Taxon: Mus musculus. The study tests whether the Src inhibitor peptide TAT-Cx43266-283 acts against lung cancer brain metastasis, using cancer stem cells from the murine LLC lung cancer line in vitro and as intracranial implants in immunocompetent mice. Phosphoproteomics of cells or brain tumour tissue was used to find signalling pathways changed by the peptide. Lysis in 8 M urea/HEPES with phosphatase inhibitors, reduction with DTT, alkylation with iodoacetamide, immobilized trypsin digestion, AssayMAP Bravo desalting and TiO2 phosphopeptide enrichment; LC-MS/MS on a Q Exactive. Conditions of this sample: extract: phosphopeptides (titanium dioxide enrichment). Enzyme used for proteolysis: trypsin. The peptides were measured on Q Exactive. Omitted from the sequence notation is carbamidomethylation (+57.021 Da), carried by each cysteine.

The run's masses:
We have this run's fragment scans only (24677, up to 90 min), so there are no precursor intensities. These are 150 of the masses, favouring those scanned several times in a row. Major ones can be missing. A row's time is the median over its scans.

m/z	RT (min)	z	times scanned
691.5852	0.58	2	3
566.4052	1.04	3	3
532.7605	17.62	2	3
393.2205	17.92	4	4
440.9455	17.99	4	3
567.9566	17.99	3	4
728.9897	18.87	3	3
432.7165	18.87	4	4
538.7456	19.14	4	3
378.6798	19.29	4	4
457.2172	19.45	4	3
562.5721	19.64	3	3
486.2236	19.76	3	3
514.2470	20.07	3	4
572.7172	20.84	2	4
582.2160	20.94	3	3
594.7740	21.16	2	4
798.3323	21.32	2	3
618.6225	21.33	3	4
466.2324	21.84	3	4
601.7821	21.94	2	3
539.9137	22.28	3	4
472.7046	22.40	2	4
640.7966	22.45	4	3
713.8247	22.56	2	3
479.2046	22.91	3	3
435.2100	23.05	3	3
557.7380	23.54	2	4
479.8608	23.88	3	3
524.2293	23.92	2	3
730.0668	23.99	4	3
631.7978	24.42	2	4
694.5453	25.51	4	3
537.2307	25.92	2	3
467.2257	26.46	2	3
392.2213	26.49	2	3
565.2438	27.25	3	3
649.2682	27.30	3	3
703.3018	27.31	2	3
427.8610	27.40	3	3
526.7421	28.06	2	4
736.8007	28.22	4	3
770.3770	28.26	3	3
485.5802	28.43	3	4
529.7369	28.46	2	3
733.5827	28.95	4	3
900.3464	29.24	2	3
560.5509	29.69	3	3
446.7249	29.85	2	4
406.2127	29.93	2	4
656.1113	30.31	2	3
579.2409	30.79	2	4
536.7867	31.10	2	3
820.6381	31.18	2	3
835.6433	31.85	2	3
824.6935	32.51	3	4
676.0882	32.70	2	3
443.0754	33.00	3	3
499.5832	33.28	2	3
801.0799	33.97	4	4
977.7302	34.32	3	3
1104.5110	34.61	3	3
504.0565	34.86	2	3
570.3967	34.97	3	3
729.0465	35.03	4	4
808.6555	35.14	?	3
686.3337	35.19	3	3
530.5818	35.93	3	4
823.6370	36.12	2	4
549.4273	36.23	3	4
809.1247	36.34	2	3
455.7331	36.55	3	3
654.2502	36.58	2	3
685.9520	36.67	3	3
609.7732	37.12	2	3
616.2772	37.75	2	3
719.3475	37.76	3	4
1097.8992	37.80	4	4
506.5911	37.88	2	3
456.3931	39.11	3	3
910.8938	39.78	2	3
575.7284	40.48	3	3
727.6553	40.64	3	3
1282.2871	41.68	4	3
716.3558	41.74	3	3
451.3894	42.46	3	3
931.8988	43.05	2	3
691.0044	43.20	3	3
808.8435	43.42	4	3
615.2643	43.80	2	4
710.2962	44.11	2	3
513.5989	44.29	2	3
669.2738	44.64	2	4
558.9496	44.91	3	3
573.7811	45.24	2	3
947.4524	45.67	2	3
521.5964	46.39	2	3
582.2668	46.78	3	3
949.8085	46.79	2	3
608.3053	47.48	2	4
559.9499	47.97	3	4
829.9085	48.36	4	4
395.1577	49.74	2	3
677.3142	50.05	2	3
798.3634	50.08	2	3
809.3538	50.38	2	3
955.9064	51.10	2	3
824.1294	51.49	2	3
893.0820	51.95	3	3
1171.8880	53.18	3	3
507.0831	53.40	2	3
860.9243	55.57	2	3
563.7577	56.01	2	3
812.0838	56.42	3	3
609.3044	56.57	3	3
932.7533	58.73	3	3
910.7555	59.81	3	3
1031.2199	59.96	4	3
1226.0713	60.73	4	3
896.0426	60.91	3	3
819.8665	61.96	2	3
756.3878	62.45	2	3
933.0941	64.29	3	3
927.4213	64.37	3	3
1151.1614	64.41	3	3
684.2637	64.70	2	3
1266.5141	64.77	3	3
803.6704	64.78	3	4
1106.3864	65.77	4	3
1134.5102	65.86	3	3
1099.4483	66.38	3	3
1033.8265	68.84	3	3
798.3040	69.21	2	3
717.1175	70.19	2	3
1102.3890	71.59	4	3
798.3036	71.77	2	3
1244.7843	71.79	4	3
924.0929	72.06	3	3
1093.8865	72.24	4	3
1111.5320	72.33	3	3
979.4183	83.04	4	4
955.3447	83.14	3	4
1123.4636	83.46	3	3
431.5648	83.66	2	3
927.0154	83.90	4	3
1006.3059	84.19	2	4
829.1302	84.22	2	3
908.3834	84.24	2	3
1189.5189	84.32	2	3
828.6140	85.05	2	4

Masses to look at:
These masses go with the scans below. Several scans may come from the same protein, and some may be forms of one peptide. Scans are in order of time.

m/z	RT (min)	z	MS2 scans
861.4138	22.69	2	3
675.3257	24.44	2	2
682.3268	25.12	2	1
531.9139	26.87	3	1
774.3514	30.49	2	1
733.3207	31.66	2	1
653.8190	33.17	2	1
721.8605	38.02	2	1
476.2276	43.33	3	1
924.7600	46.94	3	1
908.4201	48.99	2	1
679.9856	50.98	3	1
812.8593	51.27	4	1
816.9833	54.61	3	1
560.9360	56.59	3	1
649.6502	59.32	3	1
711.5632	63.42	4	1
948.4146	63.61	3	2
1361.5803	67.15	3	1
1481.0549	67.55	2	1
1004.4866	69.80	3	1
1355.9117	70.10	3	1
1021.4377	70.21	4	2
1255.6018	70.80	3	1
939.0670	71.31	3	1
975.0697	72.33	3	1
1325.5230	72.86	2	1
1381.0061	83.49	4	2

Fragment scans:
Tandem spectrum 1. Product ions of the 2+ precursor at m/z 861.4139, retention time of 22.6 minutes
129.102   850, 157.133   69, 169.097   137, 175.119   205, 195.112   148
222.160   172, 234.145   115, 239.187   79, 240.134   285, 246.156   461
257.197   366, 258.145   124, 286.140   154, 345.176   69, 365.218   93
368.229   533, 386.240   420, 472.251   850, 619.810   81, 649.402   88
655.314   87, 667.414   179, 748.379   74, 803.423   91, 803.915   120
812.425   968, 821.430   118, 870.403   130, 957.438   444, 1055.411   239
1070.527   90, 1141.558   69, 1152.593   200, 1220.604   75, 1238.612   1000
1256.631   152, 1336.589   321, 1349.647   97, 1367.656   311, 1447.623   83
Ions assigned: y(12)-H3PO4 (1238.612), p-H3PO4^2+ (812.425), y(4) (472.251), b(3)-H2O (368.229), y(2) (246.156), y(9)-H3PO4 (957.438), b(3) (386.240), b(2) (257.197), y(12) (1336.589), y(13)-H3PO4 (1367.656), int. KE-H2O (240.134), y(9) (1055.411), y(1) (175.119), b(11)-H3PO4 (1152.593), b(6) (667.414), int. PA (169.097), y(8)-H3PO4 (870.403), int. KE (258.145), y(10)-H3PO4 (1070.527), b(6)-H2O (649.402), y(6)-H3PO4 (655.314), y(13)-H2O (1447.623), y(12)-H3PO4^2+ (619.810), b(2)-H2O (239.187), y(14)-H3PO4^2+ (748.379), y(11)-H3PO4 (1141.558)
Hits:
#1 KKEPAISSQNS(ph)PEAR (almost certain, 98%)
Protein: Transcription elongation factor A protein 1 (Tcea1, P10711)

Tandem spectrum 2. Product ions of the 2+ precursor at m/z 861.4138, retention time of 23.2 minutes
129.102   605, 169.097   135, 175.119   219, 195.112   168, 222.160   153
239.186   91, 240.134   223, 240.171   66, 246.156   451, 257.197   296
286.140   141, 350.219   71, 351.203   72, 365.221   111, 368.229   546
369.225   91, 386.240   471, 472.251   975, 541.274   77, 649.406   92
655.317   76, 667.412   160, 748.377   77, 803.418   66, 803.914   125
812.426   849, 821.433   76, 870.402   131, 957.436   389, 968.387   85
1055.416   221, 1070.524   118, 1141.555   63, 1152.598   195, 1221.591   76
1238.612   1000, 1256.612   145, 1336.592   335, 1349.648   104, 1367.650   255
Same precursor as scan 1. Recurring here: scan 1's b(2), b(3), b(6), y(1), y(2), y(4), y(9) and y(12).
Ions assigned: y(12)-H3PO4 (1238.612), y(4) (472.251), p-H3PO4^2+ (812.426), b(3)-H2O (368.229), b(3) (386.240), y(2) (246.156), y(9)-H3PO4 (957.436), y(12) (1336.592), b(2) (257.197), y(13)-H3PO4 (1367.650), y(9) (1055.416), y(1) (175.119), b(11)-H3PO4 (1152.598), b(6) (667.412), int. PA (169.097), y(8)-H3PO4 (870.402), y(10)-H3PO4 (1070.524), b(6)-H2O (649.406), b(2)-H2O (239.186), y(8) (968.387), y(14)-H3PO4^2+ (748.377), y(5)-H3PO4 (541.274), y(6)-H3PO4 (655.317), b(2)-NH3 (240.171), y(11)-H3PO4 (1141.555)
Hits:
#1 KKEPAISSQNS(ph)PEAR (almost certain, 99%)
Protein: Transcription elongation factor A protein 1 (Tcea1, P10711)

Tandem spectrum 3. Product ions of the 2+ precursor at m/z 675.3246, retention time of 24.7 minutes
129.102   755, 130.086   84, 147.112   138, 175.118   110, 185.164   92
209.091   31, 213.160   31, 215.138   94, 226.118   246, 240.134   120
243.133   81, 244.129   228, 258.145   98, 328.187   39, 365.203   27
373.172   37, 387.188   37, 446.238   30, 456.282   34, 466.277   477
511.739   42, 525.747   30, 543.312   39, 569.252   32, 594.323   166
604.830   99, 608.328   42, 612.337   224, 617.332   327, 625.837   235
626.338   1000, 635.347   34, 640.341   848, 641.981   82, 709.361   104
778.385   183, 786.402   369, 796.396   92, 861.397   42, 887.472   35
Ions assigned: p-H3PO4^2+ (626.338), y(6) (640.341), b(6)-H3PO4 (612.337), y(1) (175.118), y(7)-H3PO4 (709.361), y(8)-H3PO4 (796.396), a(2) (185.164), y(9)^2+ (511.739), b(5) (543.312), b(3) (328.187), b(4) (456.282), y(10)^2+ (569.252), b(2) (213.160), y(4) (446.238)
Hits:
#1 VLDKSS(ph)PPPSSR (almost certain, 98%)
Protein: B-cell lymphoma/leukemia 11B (Bcl11b, Q99PV8)

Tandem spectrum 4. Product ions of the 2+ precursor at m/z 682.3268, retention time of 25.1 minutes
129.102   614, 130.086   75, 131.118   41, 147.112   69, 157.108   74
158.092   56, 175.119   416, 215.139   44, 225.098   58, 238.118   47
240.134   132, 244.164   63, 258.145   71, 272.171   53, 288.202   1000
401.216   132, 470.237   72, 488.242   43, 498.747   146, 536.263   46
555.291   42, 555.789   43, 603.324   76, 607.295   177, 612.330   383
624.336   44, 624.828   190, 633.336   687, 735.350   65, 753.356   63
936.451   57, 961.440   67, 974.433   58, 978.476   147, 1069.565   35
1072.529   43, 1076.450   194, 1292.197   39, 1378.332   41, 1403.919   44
Ions assigned: y(2) (288.202), p-H3PO4^2+ (633.336), y(1) (175.119), b(9) (1076.450), b(9)-H3PO4 (978.476), y(1)-H2O (157.108), b(4) (470.237), b(8) (961.440), y(1)-NH3 (158.092), y(10)-H3PO4^2+ 13C (555.789), y(10)-H3PO4^2+ (555.291)
Hits:
#1 RSPERPT(ph)GDLR (more likely than not, 70%)
#2 RS(ph)PERPTGDLR (less likely, 30%)
The site of the modification is ambiguous.
Protein: Zinc finger CCCH domain-containing protein 13 (Zc3h13, E9Q784)

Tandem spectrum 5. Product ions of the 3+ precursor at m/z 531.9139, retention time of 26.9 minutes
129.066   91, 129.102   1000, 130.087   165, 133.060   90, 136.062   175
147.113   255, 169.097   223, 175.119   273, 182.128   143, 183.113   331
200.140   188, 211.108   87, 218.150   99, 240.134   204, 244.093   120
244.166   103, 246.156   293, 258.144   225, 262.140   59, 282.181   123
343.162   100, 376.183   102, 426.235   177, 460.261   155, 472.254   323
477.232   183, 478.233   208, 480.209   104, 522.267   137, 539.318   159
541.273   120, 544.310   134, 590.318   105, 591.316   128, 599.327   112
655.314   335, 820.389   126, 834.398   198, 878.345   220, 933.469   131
Against scan 2, this peptide measures about 128.09 Da lighter. Recurring here: that scan's y(1), y(2) and y(4). Shifted by that mass: scan 2's b(3) to 258.144 (b(2) here), b(6) to 539.318 (b(5) here).
Ions assigned: y(6)-H3PO4 (655.314), y(4) (472.254), y(2) (246.156), y(1) (175.119), b(2) (258.144), b(3)-H2O^2+ (169.097), b(2)-H2O (240.134), b(4) (426.235), b(5) (539.318), int. PAI (282.181), y(5)-H3PO4 (541.273)
Hits:
#1 KEPAISSQNS(ph)PEAR (almost certain, 99%)
Protein: Transcription elongation factor A protein 1 (Tcea1, P10711)
Likely interfering peptide: QVDQLTNDK (2+, m/z 530.77): y(1) (147.113), y(2) (262.140), b(3) (343.162), y(3) (376.183), y(4) (477.232), y(5) (590.318)

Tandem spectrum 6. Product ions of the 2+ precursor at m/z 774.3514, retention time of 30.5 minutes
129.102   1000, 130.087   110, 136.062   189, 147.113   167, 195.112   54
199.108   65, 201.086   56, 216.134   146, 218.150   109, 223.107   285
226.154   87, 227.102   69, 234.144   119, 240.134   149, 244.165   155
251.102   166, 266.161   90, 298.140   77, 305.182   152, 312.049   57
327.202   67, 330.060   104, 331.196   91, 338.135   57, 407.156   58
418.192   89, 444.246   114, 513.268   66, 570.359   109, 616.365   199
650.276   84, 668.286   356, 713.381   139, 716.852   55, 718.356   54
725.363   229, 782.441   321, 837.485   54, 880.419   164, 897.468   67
Ions assigned: y(1)-H2O (129.102), b(6) (668.286), y(8)-H3PO4 (782.441), a(2) (223.107), p-H3PO4^2+ (725.363), y(6) (616.365), y(1) (147.113), b(2) (251.102), y(8) (880.419), y(3) (305.182), y(2)-H2O (216.134), y(2) (234.144), y(1)-NH3 (130.087), int. SSKD (418.192), b(6)-H2O (650.276), y(9)-H3PO4 (897.468), int. PT (199.108), b(4)-H2O (407.156), b(3) (338.135)
Hits:
#1 SYSSKDPS(ph)PTLASK (almost certain, 99%)
Protein: Signal-induced proliferation-associated 1-like protein 1 (Sipa1l1, Q8C0T5)

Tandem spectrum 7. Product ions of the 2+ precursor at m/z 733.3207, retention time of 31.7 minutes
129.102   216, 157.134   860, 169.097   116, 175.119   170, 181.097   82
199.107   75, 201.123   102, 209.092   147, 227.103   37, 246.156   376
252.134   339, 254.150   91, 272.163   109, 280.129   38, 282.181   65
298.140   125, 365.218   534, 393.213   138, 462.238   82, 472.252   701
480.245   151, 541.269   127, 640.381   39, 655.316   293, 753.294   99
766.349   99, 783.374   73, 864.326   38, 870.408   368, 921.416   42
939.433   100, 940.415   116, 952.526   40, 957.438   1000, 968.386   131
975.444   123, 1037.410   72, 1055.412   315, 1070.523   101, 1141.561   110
Against scan 5, the neutral mass is about 128.09 Da lighter. The peaks in common include scan 5's y(1), y(2) and y(4). Shifted by that mass: that scan's b(4) to 298.140 (b(3) here).
Ions assigned: y(9)-H3PO4 (957.438), y(4) (472.252), y(2) (246.156), y(8)-H3PO4 (870.408), y(9) (1055.412), y(6)-H3PO4 (655.316), y(1) (175.119), b(5)-H2O (480.245), b(2)-H2O (209.092), b(4)-H2O (393.213), y(8) (968.386), y(5)-H3PO4 (541.269), b(3) (298.140), int. PA (169.097), y(11)-H3PO4 (1141.561), int. AIS (272.163), int. IS (201.123), y(10)-H3PO4 (1070.523), y(6) (753.294), int. AIS-H2O (254.150), a(2) (199.107), y(7)-H3PO4 (783.374), y(9)-H2O (1037.410), int. PAI (282.181), y(7)-NH3 (864.326), b(3)-H2O (280.129), b(2) (227.103)
Hits:
#1 EPAISSQNS(ph)PEAR (almost certain, 99%)
Protein: Transcription elongation factor A protein 1 (Tcea1, P10711)

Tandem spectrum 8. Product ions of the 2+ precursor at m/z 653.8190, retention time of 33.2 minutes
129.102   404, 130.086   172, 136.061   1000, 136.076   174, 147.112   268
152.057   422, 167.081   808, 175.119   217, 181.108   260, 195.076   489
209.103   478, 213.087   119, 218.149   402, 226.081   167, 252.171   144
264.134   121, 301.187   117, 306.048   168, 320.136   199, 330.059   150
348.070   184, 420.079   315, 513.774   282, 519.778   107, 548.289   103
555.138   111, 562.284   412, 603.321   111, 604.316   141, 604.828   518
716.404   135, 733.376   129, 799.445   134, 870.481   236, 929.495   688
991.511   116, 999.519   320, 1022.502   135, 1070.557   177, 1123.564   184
Ions assigned: y(8) (929.495), p-H3PO4^2+ (604.828), y(1)-H2O (129.102), y(2) (218.149), y(9)^2+ (513.774), y(1) (147.112), y(1)-NH3 (130.086), y(6) (733.376), b(9)-H3PO4 (991.511), y(10)-H3PO4^2+ (548.289)
Hits:
#1 IS(ph)PPVKEEEAK (almost certain, 99%)
Protein: Zinc finger CCCH domain-containing protein 14 (Zc3h14, Q8BJ05)

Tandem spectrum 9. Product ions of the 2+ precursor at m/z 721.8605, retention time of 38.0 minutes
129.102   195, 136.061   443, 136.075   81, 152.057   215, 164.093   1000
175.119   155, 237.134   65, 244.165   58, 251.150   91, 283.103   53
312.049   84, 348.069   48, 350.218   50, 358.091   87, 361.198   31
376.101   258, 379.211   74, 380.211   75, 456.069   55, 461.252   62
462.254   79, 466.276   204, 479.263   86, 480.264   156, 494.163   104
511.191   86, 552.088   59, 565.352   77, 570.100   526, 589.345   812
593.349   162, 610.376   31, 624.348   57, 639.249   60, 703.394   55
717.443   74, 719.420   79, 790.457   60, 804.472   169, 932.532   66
Ions assigned: y(5) (589.345), y(7) (804.472), y(1) (175.119), b(5)-NH3 (494.163), b(5) (511.191), y(6) (717.443), y(8) (932.532), b(6) (639.249), b(3) (283.103)
Hits:
#1 (pyro)-QGNNNQSKPGFLR (almost certain, 99%)
Protein: RNA-binding protein 27 (Rbm27, Q5SFM8)

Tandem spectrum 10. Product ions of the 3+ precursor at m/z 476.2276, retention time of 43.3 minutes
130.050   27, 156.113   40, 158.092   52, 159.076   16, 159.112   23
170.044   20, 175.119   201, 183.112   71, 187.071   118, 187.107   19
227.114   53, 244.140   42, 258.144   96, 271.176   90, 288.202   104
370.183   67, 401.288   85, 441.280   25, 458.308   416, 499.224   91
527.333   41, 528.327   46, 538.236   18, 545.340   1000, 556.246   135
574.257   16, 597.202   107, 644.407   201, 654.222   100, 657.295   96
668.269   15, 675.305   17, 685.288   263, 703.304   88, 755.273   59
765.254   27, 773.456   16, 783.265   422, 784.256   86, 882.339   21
Ions assigned: y(5) (545.340), b(7) (783.265), y(4) (458.308), b(7)-H3PO4 (685.288), y(1) (175.119), y(6) (644.407), b(6)-H3PO4 (556.246), int. GE (187.071), b(5) (597.202), y(2) (288.202), b(6) (654.222), int. SGL (258.144), b(5)-H3PO4 (499.224), y(2)-NH3 (271.176), y(3) (401.288), b(4)-H3PO4 (370.183), a(7) (755.273), b(2)-NH3 (227.114), y(1)-NH3 (158.092), b(2) (244.140), y(5)-H2O (527.333), b(7)-H2O (765.254), y(4)-NH3 (441.280), int. VS-CO (159.112), b(8) (882.339), int. VS (187.107), y(7) (773.456), int. GE-CO (159.076)
Hits:
#1 SRS(ph)GEGEVSGLLR (almost certain, 98%)
Protein: Transcription intermediary factor 1-beta (Trim28, Q62318)

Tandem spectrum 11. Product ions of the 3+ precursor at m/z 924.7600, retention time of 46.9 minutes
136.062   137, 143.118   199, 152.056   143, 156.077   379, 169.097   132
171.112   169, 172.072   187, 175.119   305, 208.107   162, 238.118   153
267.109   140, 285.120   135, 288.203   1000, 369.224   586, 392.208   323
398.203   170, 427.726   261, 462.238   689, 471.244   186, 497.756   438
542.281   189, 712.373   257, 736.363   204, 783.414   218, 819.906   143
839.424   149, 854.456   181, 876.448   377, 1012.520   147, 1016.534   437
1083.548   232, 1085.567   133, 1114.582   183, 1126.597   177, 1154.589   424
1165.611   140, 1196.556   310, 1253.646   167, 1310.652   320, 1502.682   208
Ions assigned: b(11)-H2O^2+ (462.238), b(12)-H2O^2+ (497.756), b(14) (1154.589), y(1) (156.077), b(9)^2+ (392.208), b(16)-H3PO4 (1310.652), y(12) (1196.556), b(10)^2+ (427.726), b(8) (712.373), b(13) (1083.548), b(9) (783.414), b(13)^2+ (542.281), int. GGG (172.072), b(11)^2+ (471.244), b(10) (854.456), a(14) (1126.597), y(3) (398.203), y(7) (839.424), b(12) (1012.520), y(2)-H2O (267.109), y(2) (285.120), int. PA (169.097)
Hits:
#1 RPAASSAAAASAAASS(ph)PAGGGGEAQELLEH (more likely than not, 80%)
#2 RPAASSAAAASAAAS(ph)SPAGGGGEAQELLEH (less likely, 10%)
The site of the modification is ambiguous.
Protein: Transcription intermediary factor 1-beta (Trim28, Q62318)

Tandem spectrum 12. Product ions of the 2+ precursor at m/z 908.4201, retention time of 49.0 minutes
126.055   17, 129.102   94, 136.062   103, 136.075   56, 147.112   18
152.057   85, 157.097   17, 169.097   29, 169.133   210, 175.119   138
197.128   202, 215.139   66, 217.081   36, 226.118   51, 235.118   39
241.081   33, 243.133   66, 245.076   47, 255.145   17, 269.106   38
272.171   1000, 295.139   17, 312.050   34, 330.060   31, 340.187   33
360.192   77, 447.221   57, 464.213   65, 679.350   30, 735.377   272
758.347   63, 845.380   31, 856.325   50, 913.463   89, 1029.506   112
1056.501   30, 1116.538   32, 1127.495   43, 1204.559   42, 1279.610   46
Ions assigned: y(2) (272.171), y(7) (735.377), int. PV-CO (169.133), int. PV (197.128), y(1) (175.119), y(11)-H3PO4 (1029.506), int. PVY (360.192), a(2) (215.139), b(2) (243.133), int. PPPGD (464.213), int. PVYS (447.221), imm(Y) (136.075), int. PAG (226.118), y(13)-H3PO4 (1279.610), y(11) (1127.495), b(3) (340.187), y(12)-H3PO4 (1116.538), int. PA (169.097), y(2)-NH3 (255.145)
Hits:
#1 LEPVYSPAGS(ph)PPPGDPR (almost certain, 98%)
Protein: Ribosomal protein S6 kinase alpha-4 (Rps6ka4, Q9Z2B9)

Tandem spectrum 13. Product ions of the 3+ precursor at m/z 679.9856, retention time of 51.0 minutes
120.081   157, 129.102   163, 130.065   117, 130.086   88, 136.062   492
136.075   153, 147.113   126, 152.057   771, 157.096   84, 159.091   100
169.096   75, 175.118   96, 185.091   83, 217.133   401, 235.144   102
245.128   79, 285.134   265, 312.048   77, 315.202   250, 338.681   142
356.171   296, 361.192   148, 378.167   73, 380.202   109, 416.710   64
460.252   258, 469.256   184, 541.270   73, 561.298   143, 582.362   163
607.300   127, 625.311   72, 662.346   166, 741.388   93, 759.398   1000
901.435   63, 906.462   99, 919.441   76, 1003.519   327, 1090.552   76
Ions assigned: y(7) (759.398), int. PF-CO (217.133), y(9) (1003.519), b(3) (356.171), b(2) (285.134), y(4) (460.252), b(4) (469.256), y(6) (662.346), imm(F) (120.081), y(5) (561.298), y(7)^2+ (380.202), y(8) (906.462), y(1) (175.118), y(7)-H2O (741.388), int. SP-CO (157.096), int. SP (185.091), int. PF (245.128), y(10) (1090.552), b(6)-H3PO4 (625.311)
Hits:
#1 FHALSS(ph)PQSPFPTTPTSR (more likely than not, 75%)
#2 FHALS(ph)SPQSPFPTTPTSR (less likely, 20%)
#3 FHALSSPQS(ph)PFPTTPTSR (less likely, 5%)
The site of the modification is ambiguous.
Protein: Signal-induced proliferation-associated 1-like protein 1 (Sipa1l1, Q8C0T5)

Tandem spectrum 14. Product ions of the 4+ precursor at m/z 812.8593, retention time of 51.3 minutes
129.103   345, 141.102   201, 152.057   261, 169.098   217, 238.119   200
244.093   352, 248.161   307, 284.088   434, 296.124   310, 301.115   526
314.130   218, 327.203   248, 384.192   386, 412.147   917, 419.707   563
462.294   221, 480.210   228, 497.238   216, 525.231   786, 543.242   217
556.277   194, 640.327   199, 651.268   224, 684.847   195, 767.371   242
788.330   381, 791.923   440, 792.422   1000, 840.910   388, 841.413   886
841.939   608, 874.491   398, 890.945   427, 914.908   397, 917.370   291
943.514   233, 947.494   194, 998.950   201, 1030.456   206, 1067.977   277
Ions assigned: y(17)^2+ (914.908), y(6) (788.330), y(7) (917.370), b(10)-H3PO4 (767.371), y(5) (651.268), b(2) (169.098), y(8) (1030.456), y(19)^2+ (998.950), a(2) (141.102), b(7) (556.277)
Hits:
#1 PAASSAAAAS(ph)AAASSPAGGGGEAQELLEHCGVCR (less likely, 35%)
#2 PAAS(ph)SAAAASAAASSPAGGGGEAQELLEHCGVCR (less likely, 25%)
#3 PAASS(ph)AAAASAAASSPAGGGGEAQELLEHCGVCR (less likely, 25%)
#4 PAASSAAAASAAASS(ph)PAGGGGEAQELLEHCGVCR (less likely, 5%)
#5 other (less likely, 10%)
The site of the modification is ambiguous.
Protein: Transcription intermediary factor 1-beta (Trim28, Q62318)

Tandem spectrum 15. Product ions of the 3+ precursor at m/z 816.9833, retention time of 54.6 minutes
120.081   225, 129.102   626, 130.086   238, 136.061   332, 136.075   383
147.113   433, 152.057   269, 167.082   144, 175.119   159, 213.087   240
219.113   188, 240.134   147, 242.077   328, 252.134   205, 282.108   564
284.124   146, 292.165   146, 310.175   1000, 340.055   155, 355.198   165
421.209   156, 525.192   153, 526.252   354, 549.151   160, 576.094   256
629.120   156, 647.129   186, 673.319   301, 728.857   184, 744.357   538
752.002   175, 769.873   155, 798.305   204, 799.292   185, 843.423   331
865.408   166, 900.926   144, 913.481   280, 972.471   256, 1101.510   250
Ions assigned: -
Hits: no confident match

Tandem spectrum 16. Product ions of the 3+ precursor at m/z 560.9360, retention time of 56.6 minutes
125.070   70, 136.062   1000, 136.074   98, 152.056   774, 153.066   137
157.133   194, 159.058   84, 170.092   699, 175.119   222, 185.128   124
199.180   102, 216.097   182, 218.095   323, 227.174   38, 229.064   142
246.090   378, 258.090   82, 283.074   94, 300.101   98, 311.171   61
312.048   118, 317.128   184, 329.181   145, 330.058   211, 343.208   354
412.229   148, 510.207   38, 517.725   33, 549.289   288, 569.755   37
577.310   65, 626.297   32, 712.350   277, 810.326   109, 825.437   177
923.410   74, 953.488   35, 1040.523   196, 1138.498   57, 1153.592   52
Ions assigned: b(2) (246.090), y(3) (343.208), a(2) (218.095), y(5)-H3PO4 (549.289), y(6)-H3PO4 (712.350), y(1) (175.119), y(9)-H3PO4 (1040.523), int. AL-CO (157.133), b(3) (317.128), int. SQ (216.097), y(7)-H3PO4 (825.437), y(4)-H3PO4 (412.229), int. LSQ (329.181), b(2)-NH3 (229.064), int. AL (185.128), y(6) (810.326), int. LL-CO (199.180), imm(Y) (136.074), b(3)-NH3 (300.101), y(7) (923.410), y(10)-H3PO4^2+ (577.310), int. LSQ-H2O (311.171), y(9) (1138.498), int. LL (227.174), y(4) (510.207), y(9)^2+ (569.755), y(8)-H3PO4 (953.488), y(8)-NH3^2+ (517.725), y(10)^2+ (626.297)
Hits:
#1 NMALLSQLYHS(ph)PAR (almost certain, 99%)
Protein: ELAV-like protein 1 (Elavl1, P70372)

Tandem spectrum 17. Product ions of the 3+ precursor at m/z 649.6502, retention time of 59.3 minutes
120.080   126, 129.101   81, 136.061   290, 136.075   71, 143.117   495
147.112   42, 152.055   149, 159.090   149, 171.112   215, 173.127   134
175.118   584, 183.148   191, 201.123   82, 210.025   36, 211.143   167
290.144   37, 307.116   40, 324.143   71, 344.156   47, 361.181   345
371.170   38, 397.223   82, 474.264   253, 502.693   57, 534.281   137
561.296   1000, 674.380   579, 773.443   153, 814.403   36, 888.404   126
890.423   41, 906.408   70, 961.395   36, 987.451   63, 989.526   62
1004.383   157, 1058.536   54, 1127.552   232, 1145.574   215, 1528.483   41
Ions assigned: y(5) (561.296), y(1) (175.118), y(6) (674.380), a(2) (143.117), y(3) (361.181), y(4) (474.264), b(2) (171.112), y(11)-H3PO4 (1145.574), int. PL-CO (183.148), int. PL (211.143), y(7) (773.443), imm(W) (159.090), int. PLWH (534.281), int. LS-CO (173.127), int. PLW (397.223), int. LS (201.123), int. WH (324.143), y(9) (989.526), y(10)-H3PO4 (1058.536), y(3)-NH3 (344.156), y(2) (290.144)
Hits:
#1 VAPLWHSS(ph)SEVLSLADR (more likely than not, 80%)
#2 VAPLWHSSS(ph)EVLSLADR (less likely, 10%)
#3 VAPLWHS(ph)SSEVLSLADR (less likely, 10%)
The site of the modification is ambiguous.
Protein: Signal-induced proliferation-associated 1-like protein 1 (Sipa1l1, Q8C0T5)

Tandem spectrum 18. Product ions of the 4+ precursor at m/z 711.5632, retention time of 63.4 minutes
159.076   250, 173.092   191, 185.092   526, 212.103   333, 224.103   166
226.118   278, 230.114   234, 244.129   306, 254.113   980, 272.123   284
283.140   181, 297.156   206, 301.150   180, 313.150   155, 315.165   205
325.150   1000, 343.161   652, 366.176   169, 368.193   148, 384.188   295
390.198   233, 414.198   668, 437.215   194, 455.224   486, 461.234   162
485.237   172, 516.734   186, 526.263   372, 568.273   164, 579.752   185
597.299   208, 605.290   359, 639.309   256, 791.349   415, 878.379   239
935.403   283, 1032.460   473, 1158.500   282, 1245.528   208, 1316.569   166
Ions assigned: b(4)-H2O (325.150), b(3)-H2O (254.113), b(5) (414.198), b(4) (343.161), b(2) (185.092), y(12) (1032.460), y(9) (791.349), y(7) (605.290), int. ASA-H2O (212.103), a(3) (244.129), b(3) (272.123), y(11) (935.403), y(14)-H3PO4 (1158.500), b(8)-H2O (639.309), int. AS (159.076), y(10) (878.379), int. ASA (230.114), y(4) (390.198), y(15)-H3PO4 (1245.528), y(3)-H2O (315.165), int. AT (173.092), y(12)^2+ (516.734), y(14)-H3PO4^2+ (579.752), int. ASAA (301.150), b(6) (485.237), y(16)-H3PO4 (1316.569), b(7)-H2O (568.273), y(5) (461.234)
Hits:
#1 (ac)-AASAAATAAASAATAASAASGS(ph)PGSGEGSAGGEK (more likely than not, 80%)
#2 other (less likely, 20%)
Protein: Transcription intermediary factor 1-beta (Trim28, Q62318), if the peptide is right

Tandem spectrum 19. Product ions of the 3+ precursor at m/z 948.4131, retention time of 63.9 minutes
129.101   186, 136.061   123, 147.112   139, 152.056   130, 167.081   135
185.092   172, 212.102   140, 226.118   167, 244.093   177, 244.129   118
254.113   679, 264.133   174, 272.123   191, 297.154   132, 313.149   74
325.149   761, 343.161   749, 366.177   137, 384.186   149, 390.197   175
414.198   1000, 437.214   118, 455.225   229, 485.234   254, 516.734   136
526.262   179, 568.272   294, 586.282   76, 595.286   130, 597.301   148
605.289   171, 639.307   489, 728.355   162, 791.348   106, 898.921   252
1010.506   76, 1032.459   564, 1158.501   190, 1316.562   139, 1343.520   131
Ions assigned: b(5) (414.198), b(4)-H2O (325.149), b(4) (343.161), b(3)-H2O (254.113), y(12) (1032.459), b(8)-H2O (639.307), b(7)-H2O (568.272), b(6) (485.234), b(3) (272.123), y(14)-H3PO4 (1158.501), y(1)-H2O (129.101), int. GEG (244.093), y(4) (390.197), b(2) (185.092), y(7) (605.289), b(9) (728.355), y(1) (147.112), y(16)-H3PO4 (1316.562), y(12)^2+ (516.734), b(2)-H2O (167.081), y(15) (1343.520), a(3) (244.129), y(9) (791.348), b(7) (586.282)
Hits:
#1 (ac)-AASAAATAAASAATAASAASGS(ph)PGSGEGSAGGEK (more likely than not, 80%)
#2 other (less likely, 20%)
Protein: Transcription intermediary factor 1-beta (Trim28, Q62318), if the peptide is right

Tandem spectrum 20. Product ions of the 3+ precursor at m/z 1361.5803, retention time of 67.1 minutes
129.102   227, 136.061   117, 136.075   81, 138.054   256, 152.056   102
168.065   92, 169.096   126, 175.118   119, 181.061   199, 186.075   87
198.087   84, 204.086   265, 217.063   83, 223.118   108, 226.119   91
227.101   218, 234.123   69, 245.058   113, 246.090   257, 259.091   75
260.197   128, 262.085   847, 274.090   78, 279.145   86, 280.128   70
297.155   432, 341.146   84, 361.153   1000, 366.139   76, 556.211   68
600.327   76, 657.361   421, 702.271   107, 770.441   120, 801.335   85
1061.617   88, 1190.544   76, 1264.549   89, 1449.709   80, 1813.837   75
Ions assigned: b(3) (361.153), b(2) (262.085), b(3)-CH4SO (297.155), y(6) (657.361), int. MN (246.090), y(1)-H2O (129.102), int. PE (227.101), y(2) (260.197), y(7) (770.441), b(2)-NH3 (245.058), int. PETMNE (702.271), int. PQ (226.119), y(9) (1061.617), b(7)-H2O (801.335), b(2)-CH4SO (198.087), int. PQD (341.146), imm(Y) (136.075), y(13) (1449.709), y(5) (600.327)
Hits:
#1 M(ox)NVPETMNEVLDMS(ph)DDEGEDAITGDTDKYLGPQDLK isolated at M+1 (less likely, 30%)
#2 M(ox)NVPETMNEVLDMSDDEGEDAIT(ph)GDTDKYLGPQDLK isolated at M+1 (less likely, 10%)
#3 M(ox)NVPET(ph)MNEVLDMSDDEGEDAITGDTDKYLGPQDLK isolated at M+1 (less likely, 10%)
#4 M(ox)NVPETMNEVLDMSDDEGEDAITGDT(ph)DKYLGPQDLK isolated at M+1 (less likely, 5%)
#5 other (about even, 45%)
The site of the modification is ambiguous.
Protein: Isoform 2 of Ankyrin-3 (Ank3, G5E8K5-2) (or a close relative), if the peptide is right

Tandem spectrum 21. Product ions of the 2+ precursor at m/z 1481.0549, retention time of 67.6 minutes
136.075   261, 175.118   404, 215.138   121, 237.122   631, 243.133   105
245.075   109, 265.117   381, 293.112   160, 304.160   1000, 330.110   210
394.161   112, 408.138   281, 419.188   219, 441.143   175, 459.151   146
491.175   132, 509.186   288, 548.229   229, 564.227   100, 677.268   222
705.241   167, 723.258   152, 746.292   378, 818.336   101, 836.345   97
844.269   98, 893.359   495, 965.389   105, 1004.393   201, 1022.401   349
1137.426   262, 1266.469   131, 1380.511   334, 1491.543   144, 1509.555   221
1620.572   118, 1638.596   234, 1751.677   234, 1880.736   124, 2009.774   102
Ions assigned: y(2) (304.160), a(2) (237.122), y(7)-H3PO4 (893.359), y(1) (175.118), b(2) (265.117), y(6)-H3PO4 (746.292), y(8)-H3PO4 (1022.401), y(11)-H3PO4 (1380.511), b(4) (509.186), int. YED (408.138), y(9)-H3PO4 (1137.426), imm(Y) (136.075), y(13)-H3PO4 (1638.596), y(14)-H3PO4 (1751.677), y(4) (548.229), y(5) (677.268), y(12)-H3PO4 (1509.555), y(3) (419.188), int. YE (293.112), b(6)-H2O (723.258), b(4)-H2O (491.175), y(10)-H3PO4 (1266.469), y(15)-H3PO4 (1880.736), int. TL (215.138), b(3) (394.161), int. ED (245.075), int. LE (243.133), b(8)-H2O (965.389), y(16)-H3PO4 (2009.774), y(6) (844.269), b(7)-H2O (836.345)
Hits:
#1 TYEDMTLEELEENEDEFS(ph)EEDER (almost certain, 99%)
Protein: Phosducin-like protein 3 (Pdcl3, Q8BVF2)

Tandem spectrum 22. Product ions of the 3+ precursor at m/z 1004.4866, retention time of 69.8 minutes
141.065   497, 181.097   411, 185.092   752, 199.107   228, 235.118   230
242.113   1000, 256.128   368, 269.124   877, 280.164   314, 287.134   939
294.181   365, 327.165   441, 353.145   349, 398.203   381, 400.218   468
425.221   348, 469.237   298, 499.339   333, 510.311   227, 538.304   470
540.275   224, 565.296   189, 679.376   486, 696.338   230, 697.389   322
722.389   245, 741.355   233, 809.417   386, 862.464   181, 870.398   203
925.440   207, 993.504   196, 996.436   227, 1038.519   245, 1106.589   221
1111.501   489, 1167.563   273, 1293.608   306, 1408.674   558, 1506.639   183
Ions assigned: y(3)-H3PO4 (242.113), b(3) (287.134), b(3)-H2O (269.124), y(2)-H3PO4 (185.092), y(13)-H3PO4 (1408.674), b(2)-H2O (141.065), y(10)-H3PO4 (1111.501), b(7)-H2O (679.376), int. PPVMI (538.304), b(4) (400.218), int. PT-H2O (181.097), int. PPV (294.181), int. PPVM (425.221), b(7) (697.389), int. PHTEYI (741.355), int. PH (235.118), int. PT (199.107), y(16)^2+ (925.440), y(13) (1506.639)
Hits:
#1 GTQLPTVSPSPPVMIPTVPHTEYIEGS(ph)P (highly likely, 90%)
Protein: Microtubule-associated protein 6 (Map6, Q7TSJ2)

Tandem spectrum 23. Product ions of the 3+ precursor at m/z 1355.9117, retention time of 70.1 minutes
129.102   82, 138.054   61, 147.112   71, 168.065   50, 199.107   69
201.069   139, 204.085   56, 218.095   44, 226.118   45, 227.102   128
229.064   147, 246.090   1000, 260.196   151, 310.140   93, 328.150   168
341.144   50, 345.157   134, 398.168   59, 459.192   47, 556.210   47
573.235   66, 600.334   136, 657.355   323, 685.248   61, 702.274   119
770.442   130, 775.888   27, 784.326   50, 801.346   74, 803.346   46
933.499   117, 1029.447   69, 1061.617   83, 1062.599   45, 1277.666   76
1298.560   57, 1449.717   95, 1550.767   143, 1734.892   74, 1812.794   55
Ions assigned: b(2) (246.090), y(6) (657.355), int. PET (328.150), y(2) (260.196), b(2)-NH3 (229.064), y(14) (1550.767), y(5) (600.334), b(3) (345.157), y(7) (770.442), int. PE (227.102), int. PETMNE (702.274), y(8) (933.499), y(13) (1449.717), int. PET-H2O (310.140), y(1)-H2O (129.102), y(11) (1277.666), y(16) (1734.892), y(1) (147.112), int. PE-CO (199.107), int. PETMN (573.235), int. GPQD (398.168), int. PQD (341.144), int. PETM (459.192), b(7) (803.346), int. PQ (226.118), a(2) (218.095), y(14)^2+ (775.888)
Hits:
#1 MNVPETMNEVLDMS(ph)DDEGEDAITGDTDKYLGPQDLK (more likely than not, 80%)
#2 MNVPET(ph)MNEVLDMSDDEGEDAITGDTDKYLGPQDLK (less likely, 10%)
The site of the modification is ambiguous.
Protein: Isoform 2 of Ankyrin-3 (Ank3, G5E8K5-2) (or a close relative)

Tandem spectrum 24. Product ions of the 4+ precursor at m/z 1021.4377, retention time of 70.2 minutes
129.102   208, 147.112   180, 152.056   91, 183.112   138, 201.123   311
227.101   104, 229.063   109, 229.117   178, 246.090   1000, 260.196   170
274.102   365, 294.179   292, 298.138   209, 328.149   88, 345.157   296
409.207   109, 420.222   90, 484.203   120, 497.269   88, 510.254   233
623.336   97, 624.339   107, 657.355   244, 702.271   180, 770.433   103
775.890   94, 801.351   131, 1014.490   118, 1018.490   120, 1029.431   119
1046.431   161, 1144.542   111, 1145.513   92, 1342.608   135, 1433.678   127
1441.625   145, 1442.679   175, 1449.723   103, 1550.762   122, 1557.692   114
Ions assigned: b(2) (246.090), int. TGD (274.102), int. EV-CO (201.123), b(3) (345.157), y(6) (657.355), y(1)-H2O (129.102), y(1) (147.112), int. PETMNE (702.271), int. EV (229.117), y(2) (260.196), b(9) (1046.431), y(14) (1550.762), y(19)^2+ (1018.490), b(2)-NH3 (229.063), int. PE (227.101), y(13) (1449.723), y(7) (770.433), y(14)^2+ (775.890), int. PET (328.149)
Hits:
#1 MNVPETMNEVLDM(ox)S(ph)DDEGEDAITGDTDKYLGPQDLK isolated at M+1 (more likely than not, 70%)
#2 MNVPETM(ox)NEVLDMS(ph)DDEGEDAITGDTDKYLGPQDLK isolated at M+1 (less likely, 10%)
#3 MNVPET(ph)MNEVLDM(ox)SDDEGEDAITGDTDKYLGPQDLK isolated at M+1 (less likely, 5%)
The site of the modification is ambiguous.
Protein: Isoform 2 of Ankyrin-3 (Ank3, G5E8K5-2) (or a close relative)

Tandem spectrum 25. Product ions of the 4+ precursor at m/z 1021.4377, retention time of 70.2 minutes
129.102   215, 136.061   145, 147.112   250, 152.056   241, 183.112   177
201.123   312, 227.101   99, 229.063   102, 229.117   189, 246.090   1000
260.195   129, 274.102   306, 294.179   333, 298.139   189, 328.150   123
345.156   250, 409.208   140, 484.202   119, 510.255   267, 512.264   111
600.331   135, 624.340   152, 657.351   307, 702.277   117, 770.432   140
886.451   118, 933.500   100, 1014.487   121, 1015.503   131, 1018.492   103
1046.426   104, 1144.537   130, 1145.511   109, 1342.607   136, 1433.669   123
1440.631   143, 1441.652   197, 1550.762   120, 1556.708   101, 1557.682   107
Ions assigned: b(2) (246.090), y(6) (657.351), int. TGD (274.102), b(3) (345.156), y(1) (147.112), y(1)-H2O (129.102), y(7) (770.432), y(5) (600.331), y(2) (260.195), int. PET (328.150), y(14) (1550.762), int. PETMNE (702.277), b(9) (1046.426), y(19)^2+ (1018.492), b(2)-NH3 (229.063), y(8) (933.500)
Hits:
#1 MNVPETMNEVLDM(ox)S(ph)DDEGEDAITGDTDKYLGPQDLK isolated at M+1 (more likely than not, 80%)
#2 MNVPETM(ox)NEVLDMS(ph)DDEGEDAITGDTDKYLGPQDLK isolated at M+1 (less likely, 5%)
#3 other (less likely, 15%)
The site of the modification is ambiguous.
Protein: Isoform 2 of Ankyrin-3 (Ank3, G5E8K5-2) (or a close relative)

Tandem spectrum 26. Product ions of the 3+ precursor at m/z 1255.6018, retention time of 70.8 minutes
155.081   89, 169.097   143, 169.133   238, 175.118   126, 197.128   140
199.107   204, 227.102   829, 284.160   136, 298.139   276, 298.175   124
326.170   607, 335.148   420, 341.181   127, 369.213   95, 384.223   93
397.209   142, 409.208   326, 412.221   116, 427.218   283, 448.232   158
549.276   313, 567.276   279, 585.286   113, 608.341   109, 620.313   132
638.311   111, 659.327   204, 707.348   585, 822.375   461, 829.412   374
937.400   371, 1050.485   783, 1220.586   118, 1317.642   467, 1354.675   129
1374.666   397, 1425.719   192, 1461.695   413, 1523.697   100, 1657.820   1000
Ions assigned: y(16) (1657.820), int. PE (227.102), y(9) (1050.485), int. PEV (326.170), y(6) (707.348), y(12) (1317.642), y(7) (822.375), y(2) (335.148), y(14) (1461.695), y(13) (1374.666), y(16)^2+ (829.412), y(8) (937.400), y(4) (549.276), int. PEVT (427.218), int. APE (298.139), int. PV-CO (169.133), int. PE-CO (199.107), y(12)^2+ (659.327), b(16)-H3PO4 (1425.719), y(3) (448.232), int. AP (169.097), int. VAPE (397.209), int. PV (197.128), int. PVS (284.160), y(5) (620.313), b(15)-H3PO4 (1354.675), int. PVSG (341.181), y(1) (175.118), y(11) (1220.586), int. PEVTSA (585.286), b(16) (1523.697), int. GP (155.081)
Hits:
#1 LAS(ph)PSGSTSSGLEVVAPEVTSAPVSGPGILDDSATICR (less likely, 20%)
#2 LASPSGS(ph)TSSGLEVVAPEVTSAPVSGPGILDDSATICR (less likely, 15%)
#3 LASPS(ph)GSTSSGLEVVAPEVTSAPVSGPGILDDSATICR (less likely, 15%)
#4 LASPSGSTS(ph)SGLEVVAPEVTSAPVSGPGILDDSATICR (less likely, 15%)
#5 other (less likely, 35%)
The site of the modification is ambiguous.
Protein: Transcription intermediary factor 1-beta (Trim28, Q62318), if the peptide is right

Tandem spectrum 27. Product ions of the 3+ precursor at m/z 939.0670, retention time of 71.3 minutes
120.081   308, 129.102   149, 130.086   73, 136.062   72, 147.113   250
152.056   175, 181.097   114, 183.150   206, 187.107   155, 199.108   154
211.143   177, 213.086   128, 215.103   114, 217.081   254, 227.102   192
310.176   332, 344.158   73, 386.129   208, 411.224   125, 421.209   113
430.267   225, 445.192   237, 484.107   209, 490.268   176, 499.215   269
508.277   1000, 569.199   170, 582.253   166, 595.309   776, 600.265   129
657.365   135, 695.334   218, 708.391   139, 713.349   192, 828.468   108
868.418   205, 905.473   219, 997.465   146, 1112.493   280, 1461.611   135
Ions assigned: y(4) (508.277), y(5) (595.309), y(2) (310.176), imm(F) (120.081), y(9) (1112.493), b(5)-H3PO4 (499.215), int. SE (217.081), y(1) (147.113), int. SELD (445.192), b(4) (484.107), b(4)-H3PO4 (386.129), y(7) (868.418), b(7)-H3PO4 (713.349), y(4)-H2O (490.268), int. DV-CO (187.107), int. PT (199.108), y(1)-H2O (129.102), y(8) (997.465), y(6) (708.391), y(12) (1461.611), b(6)-H3PO4 (600.265), y(3) (411.224), int. DV (215.103), int. PT-H2O (181.097), y(1)-NH3 (130.086)
Hits:
#1 SNS(ph)DITISELDVDSFDECISPTYK (about even, 50%)
#2 S(ph)NSDITISELDVDSFDECISPTYK (about even, 45%)
The site of the modification is ambiguous.
Protein: Signal-induced proliferation-associated 1-like protein 1 (Sipa1l1, Q8C0T5)

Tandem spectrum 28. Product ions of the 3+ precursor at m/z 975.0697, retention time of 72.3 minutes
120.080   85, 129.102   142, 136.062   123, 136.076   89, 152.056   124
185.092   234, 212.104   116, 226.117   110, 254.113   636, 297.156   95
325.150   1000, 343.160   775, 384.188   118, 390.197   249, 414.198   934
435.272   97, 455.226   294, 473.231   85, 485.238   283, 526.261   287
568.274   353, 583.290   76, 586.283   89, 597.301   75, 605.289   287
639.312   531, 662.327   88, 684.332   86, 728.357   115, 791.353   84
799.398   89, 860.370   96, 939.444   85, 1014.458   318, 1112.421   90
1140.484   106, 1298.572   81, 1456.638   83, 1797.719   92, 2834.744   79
Ions assigned: b(4)-H2O (325.150), b(5) (414.198), b(4) (343.160), b(3)-H2O (254.113), b(8)-H2O (639.312), b(7)-H2O (568.274), y(12)-H3PO4 (1014.458), y(7) (605.289), b(6) (485.238), y(4) (390.197), b(2) (185.092), y(1)-H2O (129.102), b(9) (728.357), y(10)-H3PO4 (860.370), y(21)-H3PO4 (1797.719), y(12) (1112.421), b(10) (799.398), b(7) (586.283), y(9) (791.353)
Hits:
#1 (ac)-AASAAATAAASAATAASAASGS(ph)PGS(ph)GEGSAGGEK (about even, 50%)
#2 (ac)-AASAAATAAAS(ph)AATAASAASGSPGS(ph)GEGSAGGEK (less likely, 15%)
#3 (ac)-AASAAATAAASAATAASAAS(ph)GSPGS(ph)GEGSAGGEK (less likely, 10%)
#4 (ac)-AASAAATAAASAATAAS(ph)AASGSPGS(ph)GEGSAGGEK (less likely, 5%)
#5 other (less likely, 20%)
The site of the modification is ambiguous.
Protein: Transcription intermediary factor 1-beta (Trim28, Q62318)

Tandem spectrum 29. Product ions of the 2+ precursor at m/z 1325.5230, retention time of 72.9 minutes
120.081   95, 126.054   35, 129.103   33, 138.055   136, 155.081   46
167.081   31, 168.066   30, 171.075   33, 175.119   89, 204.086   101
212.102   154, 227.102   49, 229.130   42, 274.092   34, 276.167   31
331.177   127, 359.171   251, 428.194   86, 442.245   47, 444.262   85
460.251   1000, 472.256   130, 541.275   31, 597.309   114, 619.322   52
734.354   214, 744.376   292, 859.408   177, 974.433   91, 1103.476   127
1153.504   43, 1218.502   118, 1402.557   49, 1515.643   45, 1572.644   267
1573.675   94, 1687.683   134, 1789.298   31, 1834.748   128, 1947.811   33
Ions assigned: y(4) (460.251), y(6) (744.376), y(14)-H3PO4 (1572.644), int. PGGF (359.171), y(7) (859.408), int. PGG (212.102), y(15)-H3PO4 (1687.683), int. PGGFL (472.256), y(16)-H3PO4 (1834.748), y(9) (1103.476), y(10) (1218.502), y(5) (597.309), imm(F) (120.081), y(8) (974.433), y(1) (175.119), int. PGGFLF (619.322), y(12)-H3PO4 (1402.557), y(4)-H2O (442.245), int. PG (155.081), y(13)-H3PO4 (1515.643), y(21)-H3PO4^2+ (1153.504), y(2) (276.167)
Hits:
#1 DMPGGFLFDGLS(ph)DDEDDFHPSTR (almost certain, 99%)
Protein: Ubiquitin-like protein 7 (Ubl7, Q91W67)

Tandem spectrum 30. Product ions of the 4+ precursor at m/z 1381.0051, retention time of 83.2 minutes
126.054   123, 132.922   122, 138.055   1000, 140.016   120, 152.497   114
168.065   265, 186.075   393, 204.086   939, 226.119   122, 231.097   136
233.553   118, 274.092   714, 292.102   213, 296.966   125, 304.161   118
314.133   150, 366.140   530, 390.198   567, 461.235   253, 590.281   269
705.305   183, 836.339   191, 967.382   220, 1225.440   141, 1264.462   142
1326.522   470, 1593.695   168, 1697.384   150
Ions assigned: -
Hits: unassigned

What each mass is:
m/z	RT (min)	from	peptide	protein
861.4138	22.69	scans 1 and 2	KKEPAISSQNS(ph)PEAR	Tcea1
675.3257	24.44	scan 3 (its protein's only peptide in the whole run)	VLDKSS(ph)PPPSSR	Bcl11b (rests on one peptide)
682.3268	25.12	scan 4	RSPERPT(ph)GDLR (site uncertain)	Zc3h13
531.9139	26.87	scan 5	KEPAISSQNS(ph)PEAR	Tcea1
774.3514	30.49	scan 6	SYSSKDPS(ph)PTLASK	Sipa1l1
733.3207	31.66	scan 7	EPAISSQNS(ph)PEAR	Tcea1
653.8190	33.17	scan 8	IS(ph)PPVKEEEAK	Zc3h14
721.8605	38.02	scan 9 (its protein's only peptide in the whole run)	(pyro)-QGNNNQSKPGFLR	Rbm27 (rests on one peptide)
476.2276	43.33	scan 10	SRS(ph)GEGEVSGLLR	Trim28
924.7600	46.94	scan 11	RPAASSAAAASAAASS(ph)PAGGGGEAQELLEH (site uncertain)	Trim28
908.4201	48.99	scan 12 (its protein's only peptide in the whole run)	LEPVYSPAGS(ph)PPPGDPR	Rps6ka4 (rests on one peptide)
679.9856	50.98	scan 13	FHALSS(ph)PQSPFPTTPTSR (site uncertain)	Sipa1l1
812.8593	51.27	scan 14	PAASSAAAAS(ph)AAASSPAGGGGEAQELLEHCGVCR (site uncertain)	Trim28
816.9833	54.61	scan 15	not assigned	-
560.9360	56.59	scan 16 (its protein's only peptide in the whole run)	NMALLSQLYHS(ph)PAR	Elavl1 (rests on one peptide)
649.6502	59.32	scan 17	VAPLWHSS(ph)SEVLSLADR (site uncertain)	Sipa1l1
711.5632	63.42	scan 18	(ac)-AASAAATAAASAATAASAASGS(ph)PGSGEGSAGGEK (uncertain)	Trim28, if the peptide is right
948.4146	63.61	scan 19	(ac)-AASAAATAAASAATAASAASGS(ph)PGSGEGSAGGEK (uncertain)	Trim28, if the peptide is right
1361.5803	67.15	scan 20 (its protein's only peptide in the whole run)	M(ox)NVPETMNEVLDMS(ph)DDEGEDAITGDTDKYLGPQDLK isolated at M+1 (only a guess)	Ank3 (or a close relative), if the peptide is right (rests on one peptide)
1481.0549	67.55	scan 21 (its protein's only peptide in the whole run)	TYEDMTLEELEENEDEFS(ph)EEDER	Pdcl3 (rests on one peptide)
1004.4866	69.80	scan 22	GTQLPTVSPSPPVMIPTVPHTEYIEGS(ph)P	Map6
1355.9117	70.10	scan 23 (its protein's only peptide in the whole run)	MNVPETMNEVLDMS(ph)DDEGEDAITGDTDKYLGPQDLK (site uncertain)	Ank3 (or a close relative) (rests on one peptide)
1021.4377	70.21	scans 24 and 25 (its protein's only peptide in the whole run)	MNVPETMNEVLDM(ox)S(ph)DDEGEDAITGDTDKYLGPQDLK isolated at M+1 (site uncertain)	Ank3 (or a close relative) (rests on one peptide)
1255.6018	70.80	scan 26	LAS(ph)PSGSTSSGLEVVAPEVTSAPVSGPGILDDSATICR (only a guess)	Trim28, if the peptide is right
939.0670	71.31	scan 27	SNS(ph)DITISELDVDSFDECISPTYK (site uncertain)	Sipa1l1
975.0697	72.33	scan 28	(ac)-AASAAATAAASAATAASAASGS(ph)PGS(ph)GEGSAGGEK (site uncertain)	Trim28
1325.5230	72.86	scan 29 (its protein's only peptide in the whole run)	DMPGGFLFDGLS(ph)DDEDDFHPSTR	Ubl7 (rests on one peptide)
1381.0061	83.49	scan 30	not assigned	-

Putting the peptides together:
- Scans 1, 2, 5 and 7: 3 peptides of Transcription elongation factor A protein 1 (Tcea1, P10711). These scans cover residues 90-104 of its 301 residues.
- Scans 6, 13, 17 and 27: 4 peptides of Signal-induced proliferation-associated 1-like protein 1 (Sipa1l1, Q8C0T5). These scans cover residues 174-197, 1338-1354, 1539-1556 and 1705-1718 of its 1782 residues.
- Scans 10, 11, 14 and 28: 4 peptides of Transcription intermediary factor 1-beta (Trim28, Q62318). These scans cover residues 2-70 and 471-483 of its 834 residues. Scans 18, 19 and 26 may belong here too.